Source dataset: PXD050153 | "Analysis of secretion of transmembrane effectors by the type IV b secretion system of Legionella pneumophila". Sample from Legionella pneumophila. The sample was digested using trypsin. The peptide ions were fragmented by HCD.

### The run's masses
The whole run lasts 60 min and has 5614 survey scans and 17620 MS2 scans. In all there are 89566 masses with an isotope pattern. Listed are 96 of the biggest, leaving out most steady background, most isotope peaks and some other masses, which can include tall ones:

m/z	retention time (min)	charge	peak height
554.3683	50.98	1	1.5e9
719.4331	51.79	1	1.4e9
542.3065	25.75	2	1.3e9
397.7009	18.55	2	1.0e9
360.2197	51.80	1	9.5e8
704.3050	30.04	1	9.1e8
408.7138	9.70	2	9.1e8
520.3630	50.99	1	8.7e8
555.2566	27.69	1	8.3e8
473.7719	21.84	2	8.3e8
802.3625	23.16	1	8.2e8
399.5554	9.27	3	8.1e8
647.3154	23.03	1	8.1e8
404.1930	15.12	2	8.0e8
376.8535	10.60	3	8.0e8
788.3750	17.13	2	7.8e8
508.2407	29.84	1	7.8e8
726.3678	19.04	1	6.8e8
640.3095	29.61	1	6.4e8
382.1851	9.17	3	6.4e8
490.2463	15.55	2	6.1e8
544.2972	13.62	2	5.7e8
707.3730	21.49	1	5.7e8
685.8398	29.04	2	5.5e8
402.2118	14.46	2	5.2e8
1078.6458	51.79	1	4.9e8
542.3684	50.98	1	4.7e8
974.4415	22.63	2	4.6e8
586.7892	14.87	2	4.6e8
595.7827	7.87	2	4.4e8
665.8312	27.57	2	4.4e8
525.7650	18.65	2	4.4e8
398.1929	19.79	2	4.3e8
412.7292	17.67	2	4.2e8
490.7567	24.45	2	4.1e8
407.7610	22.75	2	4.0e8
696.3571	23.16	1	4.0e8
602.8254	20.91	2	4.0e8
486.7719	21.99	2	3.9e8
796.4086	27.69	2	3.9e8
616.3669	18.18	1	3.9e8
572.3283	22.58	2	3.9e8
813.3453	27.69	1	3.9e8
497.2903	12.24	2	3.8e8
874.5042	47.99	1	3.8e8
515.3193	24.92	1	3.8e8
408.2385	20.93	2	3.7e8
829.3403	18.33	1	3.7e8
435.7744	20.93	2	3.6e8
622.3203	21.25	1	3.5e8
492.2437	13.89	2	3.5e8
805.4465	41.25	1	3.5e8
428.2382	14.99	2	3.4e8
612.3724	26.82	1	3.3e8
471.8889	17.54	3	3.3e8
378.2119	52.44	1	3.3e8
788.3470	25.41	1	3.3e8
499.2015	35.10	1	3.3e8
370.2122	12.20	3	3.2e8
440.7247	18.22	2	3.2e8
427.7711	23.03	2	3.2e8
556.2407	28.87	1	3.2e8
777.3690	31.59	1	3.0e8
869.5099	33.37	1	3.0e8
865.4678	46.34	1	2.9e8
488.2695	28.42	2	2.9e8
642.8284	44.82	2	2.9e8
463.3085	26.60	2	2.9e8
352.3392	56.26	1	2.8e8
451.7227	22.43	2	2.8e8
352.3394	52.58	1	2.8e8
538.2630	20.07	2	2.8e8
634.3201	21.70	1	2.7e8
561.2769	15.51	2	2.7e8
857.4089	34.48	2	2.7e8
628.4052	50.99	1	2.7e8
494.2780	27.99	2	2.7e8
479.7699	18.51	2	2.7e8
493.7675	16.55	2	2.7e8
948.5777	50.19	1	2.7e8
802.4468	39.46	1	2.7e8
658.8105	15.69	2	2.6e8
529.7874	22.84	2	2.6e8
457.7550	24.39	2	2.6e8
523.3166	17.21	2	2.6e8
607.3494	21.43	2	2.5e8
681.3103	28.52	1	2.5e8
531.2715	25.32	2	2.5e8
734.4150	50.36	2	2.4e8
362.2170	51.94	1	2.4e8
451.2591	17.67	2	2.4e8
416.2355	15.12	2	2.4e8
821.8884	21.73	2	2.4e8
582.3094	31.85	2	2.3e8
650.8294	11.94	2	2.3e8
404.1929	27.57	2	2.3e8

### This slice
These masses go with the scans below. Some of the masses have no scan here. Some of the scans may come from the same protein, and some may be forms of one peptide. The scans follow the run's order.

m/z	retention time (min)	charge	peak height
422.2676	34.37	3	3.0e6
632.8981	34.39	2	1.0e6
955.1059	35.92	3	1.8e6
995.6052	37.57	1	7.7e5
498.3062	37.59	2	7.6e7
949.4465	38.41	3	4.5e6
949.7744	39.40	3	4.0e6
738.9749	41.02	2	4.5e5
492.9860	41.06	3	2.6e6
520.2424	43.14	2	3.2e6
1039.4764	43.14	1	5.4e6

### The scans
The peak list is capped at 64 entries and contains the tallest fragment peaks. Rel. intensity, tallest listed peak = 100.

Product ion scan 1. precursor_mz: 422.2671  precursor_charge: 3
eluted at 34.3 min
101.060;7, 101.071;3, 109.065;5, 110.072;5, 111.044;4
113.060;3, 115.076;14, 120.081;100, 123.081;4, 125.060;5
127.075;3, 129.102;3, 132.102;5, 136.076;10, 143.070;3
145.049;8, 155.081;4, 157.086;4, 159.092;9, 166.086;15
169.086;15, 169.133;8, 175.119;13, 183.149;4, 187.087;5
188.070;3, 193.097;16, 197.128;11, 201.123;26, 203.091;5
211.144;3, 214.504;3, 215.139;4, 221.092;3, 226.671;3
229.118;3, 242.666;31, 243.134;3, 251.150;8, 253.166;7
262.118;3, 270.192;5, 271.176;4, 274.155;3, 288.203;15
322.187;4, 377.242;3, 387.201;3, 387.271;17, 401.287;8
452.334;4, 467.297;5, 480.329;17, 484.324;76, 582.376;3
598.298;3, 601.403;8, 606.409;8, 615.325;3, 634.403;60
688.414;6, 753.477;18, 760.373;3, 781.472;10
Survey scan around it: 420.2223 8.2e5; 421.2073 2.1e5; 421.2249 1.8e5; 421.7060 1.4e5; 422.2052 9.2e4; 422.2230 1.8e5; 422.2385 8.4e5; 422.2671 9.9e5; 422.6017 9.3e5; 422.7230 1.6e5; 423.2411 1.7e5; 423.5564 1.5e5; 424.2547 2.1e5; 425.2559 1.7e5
Possible sequences: {"IRPLPGFPVIR": "confident"}
From: Succinate dehydrogenase iron-sulfur subunit (JBJ86_08280, A0AAN5PJA6)
Peak identities: 120.081: immonium F, 484.324: y4, 634.403: b6, 242.666: y4++, 753.477: a7, 480.329: b4, 387.271: y3, 288.203: y2, 175.119: y1, 197.128: internal PV, 781.472: b7, 169.133: internal PV-CO, 606.409: a6, 253.166: b2-NH3, 688.414: y6, 467.297: y4-NH3, 270.192: b2, 452.334: a4, 183.149: internal PL-CO, 271.176: y2-NH3, 155.081: internal PG, 211.144: internal PL

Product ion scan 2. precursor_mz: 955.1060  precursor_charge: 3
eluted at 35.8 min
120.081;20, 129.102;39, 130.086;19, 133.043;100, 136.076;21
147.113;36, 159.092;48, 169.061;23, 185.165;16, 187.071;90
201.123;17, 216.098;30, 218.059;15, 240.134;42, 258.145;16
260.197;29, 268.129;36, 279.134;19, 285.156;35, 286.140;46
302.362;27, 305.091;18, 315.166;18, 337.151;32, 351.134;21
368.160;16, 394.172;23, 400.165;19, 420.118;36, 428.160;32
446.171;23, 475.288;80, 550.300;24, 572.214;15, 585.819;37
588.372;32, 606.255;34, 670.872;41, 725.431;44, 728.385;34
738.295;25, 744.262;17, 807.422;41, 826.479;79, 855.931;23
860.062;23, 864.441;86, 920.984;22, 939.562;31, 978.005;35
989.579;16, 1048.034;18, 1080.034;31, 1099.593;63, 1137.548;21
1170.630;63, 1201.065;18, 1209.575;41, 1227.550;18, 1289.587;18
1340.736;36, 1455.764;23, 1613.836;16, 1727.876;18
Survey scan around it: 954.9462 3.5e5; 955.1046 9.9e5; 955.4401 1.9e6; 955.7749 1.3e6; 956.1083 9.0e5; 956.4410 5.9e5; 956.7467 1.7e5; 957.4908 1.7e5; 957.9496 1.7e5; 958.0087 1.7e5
Possible sequences: {"EGVC(cam)GSDGM(ox)NINGTN(deam)GLAC(cam)ITHISQLK": "possible", "EGVC(cam)GSDGM(ox)NINGTN(deam)GLAC(cam)ITHLSQLK": "possible"}
The sequence fits with Ile and with Leu.
From: Succinate dehydrogenase iron-sulfur subunit (JBJ86_08280, A0AAN5PJA6)
Peak identities, taking the likeliest candidate: 133.043: immonium C(cam), 187.071: b2, 864.441: y16++, 475.288: y4, 826.479: y7, 1170.630: y10, 1099.593: y9, 286.140: b3, 725.431: y6, 670.872: y12++, 807.422: y15++, 1209.575: y23++, 129.102: y1-H2O, 585.819: y10++, 147.113: y1, 268.129: b3-H2O, 420.118: internal C(cam)GSD, 1340.736: y12, 285.156: internal ING, 978.005: y18++, 728.385: y13++, 588.372: y5, 428.160: b4-H2O, 939.562: y8, 1080.034: y20++, 216.098: internal SQ, 260.197: y2, 550.300: y9++, 169.061: b2-H2O, 860.062: y24+++, 1455.764: y13, 855.931: y16-NH3++, 446.171: b4, 920.984: y17++, 1137.548: y21++, 130.086: y1-NH3, 1201.065: y23-NH3++, 1727.876: y16, 305.091: internal C(cam)GS, 1048.034: y20-CH4SO++, 1289.587: y24++, 201.123: internal IS, 744.262: b8-H2O, 258.145: a3, 1613.836: y15, 572.214: b6-H2O, 218.059: internal C(cam)G

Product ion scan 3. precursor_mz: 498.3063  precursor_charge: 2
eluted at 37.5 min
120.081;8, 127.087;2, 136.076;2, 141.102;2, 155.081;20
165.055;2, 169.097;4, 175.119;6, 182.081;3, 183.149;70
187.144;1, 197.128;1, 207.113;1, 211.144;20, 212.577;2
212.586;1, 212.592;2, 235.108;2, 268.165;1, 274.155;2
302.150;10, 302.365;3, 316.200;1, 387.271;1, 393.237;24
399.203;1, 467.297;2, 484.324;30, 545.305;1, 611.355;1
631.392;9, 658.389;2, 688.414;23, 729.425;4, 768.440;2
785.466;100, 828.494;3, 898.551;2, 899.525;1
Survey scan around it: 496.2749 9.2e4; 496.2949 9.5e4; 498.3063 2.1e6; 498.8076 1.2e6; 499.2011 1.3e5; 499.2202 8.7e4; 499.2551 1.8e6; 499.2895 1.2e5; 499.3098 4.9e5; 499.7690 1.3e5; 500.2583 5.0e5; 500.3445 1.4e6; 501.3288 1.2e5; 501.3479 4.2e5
Against scan 1, the neutral mass is about 269.18 Da lighter. The peaks in common include scan 1's y1, y3, y4 and y6. Shifted by that mass: scan 1's b4 to 211.144 (b2 here).
Possible sequences: {"PLPGFPVIR": "confident"}
From: Succinate dehydrogenase iron-sulfur subunit (JBJ86_08280, A0AAN5PJA6)
Peak identities: 785.466: y7, 183.149: a2, 484.324: y4, 393.237: y7++, 688.414: y6, 155.081: internal PG, 211.144: b2, 302.150: internal PGF, 631.392: y5, 120.081: immonium F, 175.119: y1, 768.440: y7-NH3, 467.297: y4-NH3, 127.087: internal PG-CO, 898.551: y8, 611.355: internal PGFPVI, 316.200: y5++, 268.165: internal LPG, 399.203: internal PGFP, 387.271: y3, 197.128: internal PV

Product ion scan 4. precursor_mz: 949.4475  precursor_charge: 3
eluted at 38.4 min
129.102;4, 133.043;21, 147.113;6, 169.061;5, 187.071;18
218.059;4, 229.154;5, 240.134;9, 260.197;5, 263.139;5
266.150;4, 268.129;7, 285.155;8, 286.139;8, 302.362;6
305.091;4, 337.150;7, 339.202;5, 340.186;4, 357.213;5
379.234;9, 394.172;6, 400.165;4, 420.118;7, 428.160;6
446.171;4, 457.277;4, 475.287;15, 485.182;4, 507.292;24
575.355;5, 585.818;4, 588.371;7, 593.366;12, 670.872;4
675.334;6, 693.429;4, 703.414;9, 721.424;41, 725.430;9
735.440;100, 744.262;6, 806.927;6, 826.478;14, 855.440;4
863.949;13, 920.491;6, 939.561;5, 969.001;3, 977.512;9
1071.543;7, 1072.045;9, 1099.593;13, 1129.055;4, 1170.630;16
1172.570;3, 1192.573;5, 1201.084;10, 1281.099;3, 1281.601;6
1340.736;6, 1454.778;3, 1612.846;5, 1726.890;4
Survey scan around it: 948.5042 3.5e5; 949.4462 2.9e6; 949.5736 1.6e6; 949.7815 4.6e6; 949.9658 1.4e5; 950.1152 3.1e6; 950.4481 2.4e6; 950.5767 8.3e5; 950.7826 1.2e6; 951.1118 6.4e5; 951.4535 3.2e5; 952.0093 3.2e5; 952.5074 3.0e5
Possible sequences: {"EGVC(cam)GSDGMNINGTNGLAC(cam)ITHISQLK": "possible", "EGVC(cam)GSDGMNINGTNGLAC(cam)ITHLSQLK": "possible"}
The sequence fits with Ile and with Leu.
From: Succinate dehydrogenase iron-sulfur subunit (JBJ86_08280, A0AAN5PJA6)
Peak identities, taking the likeliest candidate: 133.043: immonium C(cam), 187.071: b2, 1170.630: y10, 475.287: y4, 826.478: y7, 863.949: y16++, 1099.593: y9, 1201.084: y23++, 1072.045: y20++ isotope, 977.512: y18++, 725.430: y6, 286.139: b3, 285.155: internal ING, 420.118: internal C(cam)GSD, 588.371: y5, 268.129: b3-H2O, 1071.543: y20++, 920.491: y17++, 1340.736: y12, 806.927: y15++, 744.262: b8-H2O, 1281.601: y24++ isotope, 147.113: y1, 428.160: b4-H2O, 260.197: y2, 939.561: y8, 1192.573: y23-NH3++, 169.061: b2-H2O, 1612.846: y15, 129.102: y1-H2O, 305.091: internal C(cam)GS, 446.171: b4, 218.059: internal C(cam)G, 585.818: y10++, 457.277: y4-H2O, 855.440: y16-NH3++, 1726.890: y16, 670.872: y12++, 485.182: b5-H2O, 1129.055: y21++, 1454.778: y13, 969.001: y18-NH3++, 1281.099: y24++, 1172.570: y22++

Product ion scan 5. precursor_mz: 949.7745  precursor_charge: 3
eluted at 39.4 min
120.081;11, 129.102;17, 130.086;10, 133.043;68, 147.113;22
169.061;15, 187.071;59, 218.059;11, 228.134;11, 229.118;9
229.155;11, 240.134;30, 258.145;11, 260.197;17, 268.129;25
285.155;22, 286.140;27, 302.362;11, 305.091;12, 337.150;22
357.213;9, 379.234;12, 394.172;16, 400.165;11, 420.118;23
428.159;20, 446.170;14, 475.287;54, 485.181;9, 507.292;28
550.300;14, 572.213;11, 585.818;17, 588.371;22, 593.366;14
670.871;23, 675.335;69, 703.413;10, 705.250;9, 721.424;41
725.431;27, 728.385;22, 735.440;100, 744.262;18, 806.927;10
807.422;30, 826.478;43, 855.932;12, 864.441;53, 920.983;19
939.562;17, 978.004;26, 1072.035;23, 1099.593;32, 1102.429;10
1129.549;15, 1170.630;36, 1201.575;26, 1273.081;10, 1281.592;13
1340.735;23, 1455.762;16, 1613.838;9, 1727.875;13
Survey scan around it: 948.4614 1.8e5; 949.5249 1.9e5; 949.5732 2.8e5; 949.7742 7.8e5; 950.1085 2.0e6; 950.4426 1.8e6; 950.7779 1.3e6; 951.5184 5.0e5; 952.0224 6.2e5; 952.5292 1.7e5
Possible sequences: {"EGVC(cam)GSDGMNINGTN(deam)GLAC(cam)ITHISQLK": "possible", "EGVC(cam)GSDGMNINGTN(deam)GLAC(cam)ITHLSQLK": "possible"}
The sequence fits with Ile and with Leu.
From: Succinate dehydrogenase iron-sulfur subunit (JBJ86_08280, A0AAN5PJA6)
Peak identities, taking the likeliest candidate: 133.043: immonium C(cam), 187.071: b2, 475.287: y4, 864.441: y16++, 826.478: y7, 1170.630: y10, 1099.593: y9, 807.422: y15++, 286.140: b3, 725.431: y6, 978.004: y18++, 1201.575: y23++, 268.129: b3-H2O, 1072.035: y20++, 1340.735: y12, 670.871: y12++, 420.118: internal C(cam)GSD, 147.113: y1, 285.155: internal ING, 728.385: y13++, 588.371: y5, 428.159: b4-H2O, 920.983: y17++, 744.262: b8-H2O, 939.562: y8, 260.197: y2, 585.818: y10++, 129.102: y1-H2O, 1455.762: y13, 1129.549: y21++, 169.061: b2-H2O, 550.300: y9++, 446.170: b4, 1727.875: y16, 1281.592: y24++, 305.091: internal C(cam)GS, 855.932: y16-NH3++, 218.059: internal C(cam)G, 228.134: internal NI, 258.145: a3, 572.213: b6-H2O, 130.086: y1-NH3, 1102.429: b11-H2O, 1273.081: y24-NH3++, 1613.838: y15, 705.250: b7, 485.181: b5-H2O

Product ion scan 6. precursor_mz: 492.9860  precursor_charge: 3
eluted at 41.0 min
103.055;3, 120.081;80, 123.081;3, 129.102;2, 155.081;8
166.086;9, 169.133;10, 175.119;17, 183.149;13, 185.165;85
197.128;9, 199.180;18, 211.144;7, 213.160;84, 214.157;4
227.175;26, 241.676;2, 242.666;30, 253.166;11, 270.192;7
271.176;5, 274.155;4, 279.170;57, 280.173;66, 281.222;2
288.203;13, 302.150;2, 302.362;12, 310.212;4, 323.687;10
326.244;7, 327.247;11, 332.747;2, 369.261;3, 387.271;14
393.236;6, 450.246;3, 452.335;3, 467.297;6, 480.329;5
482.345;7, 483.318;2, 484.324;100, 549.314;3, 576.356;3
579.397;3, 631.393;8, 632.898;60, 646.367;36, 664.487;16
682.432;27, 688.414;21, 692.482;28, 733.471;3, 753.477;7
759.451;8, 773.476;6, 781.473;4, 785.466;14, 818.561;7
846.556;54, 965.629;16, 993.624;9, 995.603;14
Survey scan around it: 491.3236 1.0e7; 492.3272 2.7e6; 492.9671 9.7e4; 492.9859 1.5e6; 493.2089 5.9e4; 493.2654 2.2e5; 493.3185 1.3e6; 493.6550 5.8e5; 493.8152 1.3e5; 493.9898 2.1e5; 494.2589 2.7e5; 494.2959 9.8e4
Relative to scan 1, the neutral mass is about 212.16 Da heavier. The peaks in common include that scan's y1, y2, y3, y4, y4++ and y6. Moved by the same mass: scan 1's b2 to 482.345 (b4 here), b4 to 692.482 (b6 here), b6 to 846.556 (b8 here), b7 to 993.624 (b9 here).
Possible sequences: {"IVIRPLPGFPVIR": "confident"}
From: Succinate dehydrogenase iron-sulfur subunit (JBJ86_08280, A0AAN5PJA6)
Peak identities: 484.324: y4, 185.165: a2, 213.160: b2, 120.081: immonium F, 632.898: y11++, 846.556: b8, 242.666: y4++, 692.482: b6, 682.432: y12++, 688.414: y6, 175.119: y1, 965.629: a9, 664.487: a6, 387.271: y3, 785.466: y7, 995.603: y9, 183.149: internal PL-CO, 288.203: y2, 169.133: internal PV-CO, 993.624: b9, 197.128: internal PV, 155.081: internal PG, 631.393: y5, 211.144: internal PL, 482.345: b4, 270.192: y2-H2O, 818.561: a8, 326.244: b3, 467.297: y4-NH3, 393.236: y7++, 271.176: y2-NH3, 480.329: internal IRPL, 310.212: internal PVI, 579.397: b5, 576.356: y10++, 369.261: y3-H2O, 302.150: internal PGF, 241.676: b4++

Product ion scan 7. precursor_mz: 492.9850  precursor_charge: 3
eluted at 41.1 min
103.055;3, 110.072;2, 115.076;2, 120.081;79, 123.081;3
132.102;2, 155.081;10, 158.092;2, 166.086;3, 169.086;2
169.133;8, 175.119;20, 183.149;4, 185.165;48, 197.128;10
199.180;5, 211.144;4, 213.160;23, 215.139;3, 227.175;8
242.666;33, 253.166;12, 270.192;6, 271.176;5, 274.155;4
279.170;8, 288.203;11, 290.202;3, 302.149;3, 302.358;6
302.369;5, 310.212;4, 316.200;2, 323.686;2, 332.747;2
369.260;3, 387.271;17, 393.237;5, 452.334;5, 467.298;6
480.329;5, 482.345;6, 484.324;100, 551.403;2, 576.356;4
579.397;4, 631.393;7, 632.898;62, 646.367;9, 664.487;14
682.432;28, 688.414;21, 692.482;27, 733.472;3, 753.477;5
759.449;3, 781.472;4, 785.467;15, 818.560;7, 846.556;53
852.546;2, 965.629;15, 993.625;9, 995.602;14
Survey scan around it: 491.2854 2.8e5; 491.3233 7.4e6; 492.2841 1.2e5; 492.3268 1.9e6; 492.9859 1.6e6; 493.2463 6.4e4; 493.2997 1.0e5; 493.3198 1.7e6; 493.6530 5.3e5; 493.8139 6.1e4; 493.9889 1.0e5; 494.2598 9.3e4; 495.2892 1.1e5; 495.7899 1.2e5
Same precursor as scan 6 and at about the same time. Recurring here: that scan's y5, y6, y7, y7++, y9, y10++, y11++ and y12++.
Possible sequences: {"IVIRPLPGFPVIR": "confident"}
From: Succinate dehydrogenase iron-sulfur subunit (JBJ86_08280, A0AAN5PJA6)
Peak identities: 484.324: y4, 120.081: immonium F, 632.898: y11++, 846.556: b8, 185.165: a2, 242.666: y4++, 682.432: y12++, 692.482: b6, 213.160: b2, 688.414: y6, 175.119: y1, 387.271: y3, 785.467: y7, 965.629: a9, 995.602: y9, 664.487: a6, 288.203: y2, 155.081: internal PG, 197.128: internal PV, 993.625: b9, 169.133: internal PV-CO, 631.393: y5, 818.560: a8, 270.192: y2-H2O, 467.298: y4-NH3, 482.345: b4, 480.329: internal IRPL, 271.176: y2-NH3, 393.237: y7++, 183.149: internal PL-CO, 576.356: y10++, 310.212: internal PVI, 579.397: b5, 211.144: internal PL, 302.149: internal PGF, 369.260: y3-H2O, 290.202: b5++, 158.092: y1-NH3, 316.200: y5++, 551.403: a5

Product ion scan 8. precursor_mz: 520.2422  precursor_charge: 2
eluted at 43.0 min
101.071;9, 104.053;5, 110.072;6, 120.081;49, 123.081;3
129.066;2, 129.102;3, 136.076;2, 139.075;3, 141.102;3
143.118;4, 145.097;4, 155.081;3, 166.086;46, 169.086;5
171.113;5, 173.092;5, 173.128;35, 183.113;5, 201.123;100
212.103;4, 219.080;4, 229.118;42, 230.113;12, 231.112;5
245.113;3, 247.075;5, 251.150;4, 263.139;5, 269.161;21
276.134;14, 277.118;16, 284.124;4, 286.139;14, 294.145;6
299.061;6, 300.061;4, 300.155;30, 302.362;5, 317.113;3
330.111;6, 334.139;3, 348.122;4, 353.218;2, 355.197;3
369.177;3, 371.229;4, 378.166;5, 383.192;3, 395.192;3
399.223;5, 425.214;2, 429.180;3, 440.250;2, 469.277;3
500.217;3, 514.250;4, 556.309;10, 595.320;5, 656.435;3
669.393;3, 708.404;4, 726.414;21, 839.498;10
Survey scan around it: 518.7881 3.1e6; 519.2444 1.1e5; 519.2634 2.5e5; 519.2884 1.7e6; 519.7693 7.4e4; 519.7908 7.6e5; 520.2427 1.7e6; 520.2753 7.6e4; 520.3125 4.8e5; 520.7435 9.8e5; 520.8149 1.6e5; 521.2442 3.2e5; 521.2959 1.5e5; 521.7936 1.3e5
Possible sequences: {"DLAVDMTQF": "confident"}
From: Succinate dehydrogenase iron-sulfur subunit (JBJ86_08280, A0AAN5PJA6)
Peak identities: 201.123: a2, 120.081: immonium F, 166.086: y1, 229.118: b2, 300.155: b3, 277.118: y2-NH3, 286.139: internal AVD, 276.134: y2-H2O, 230.113: internal TQ, 101.071: immonium Q, 330.111: internal DMT-H2O, 294.145: y2, 104.053: immonium M, 171.113: internal AV, 399.223: b4, 378.166: y3-NH3, 247.075: internal DM, 371.229: a4, 143.118: internal AV-CO, 212.103: internal TQ-H2O, 348.122: internal DMT, 514.250: b5, 219.080: internal DM-CO, 395.192: y3

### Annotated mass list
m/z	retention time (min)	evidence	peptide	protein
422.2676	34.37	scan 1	IRPLPGFPVIR	Succinate dehydrogenase iron-sulfur subunit (A0AAN5PJA6)
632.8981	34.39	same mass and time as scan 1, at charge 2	IRPLPGFPVIR	Succinate dehydrogenase iron-sulfur subunit (A0AAN5PJA6)
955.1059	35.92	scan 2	EGVC(cam)GSDGM(ox)NINGTN(deam)GLAC(cam)ITHISQLK (I or L uncertain)	Succinate dehydrogenase iron-sulfur subunit (A0AAN5PJA6)
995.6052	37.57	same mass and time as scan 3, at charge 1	PLPGFPVIR	Succinate dehydrogenase iron-sulfur subunit (A0AAN5PJA6)
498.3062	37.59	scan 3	PLPGFPVIR	Succinate dehydrogenase iron-sulfur subunit (A0AAN5PJA6)
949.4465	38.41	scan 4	EGVC(cam)GSDGMNINGTNGLAC(cam)ITHISQLK (I or L uncertain)	Succinate dehydrogenase iron-sulfur subunit (A0AAN5PJA6)
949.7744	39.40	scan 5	EGVC(cam)GSDGMNINGTN(deam)GLAC(cam)ITHISQLK (I or L uncertain)	Succinate dehydrogenase iron-sulfur subunit (A0AAN5PJA6)
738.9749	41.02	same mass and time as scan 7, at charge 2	IVIRPLPGFPVIR	Succinate dehydrogenase iron-sulfur subunit (A0AAN5PJA6)
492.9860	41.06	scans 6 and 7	IVIRPLPGFPVIR	Succinate dehydrogenase iron-sulfur subunit (A0AAN5PJA6)
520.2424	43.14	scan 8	DLAVDMTQF	Succinate dehydrogenase iron-sulfur subunit (A0AAN5PJA6)
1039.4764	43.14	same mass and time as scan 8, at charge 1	DLAVDMTQF	Succinate dehydrogenase iron-sulfur subunit (A0AAN5PJA6)

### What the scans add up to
- Scans 1, 2, 3, 4, 5, 6, 7 and 8: 5 peptides of Succinate dehydrogenase iron-sulfur subunit (JBJ86_08280, A0AAN5PJA6). These scans cover residues 62-88 and 92-113 of its 240 residues.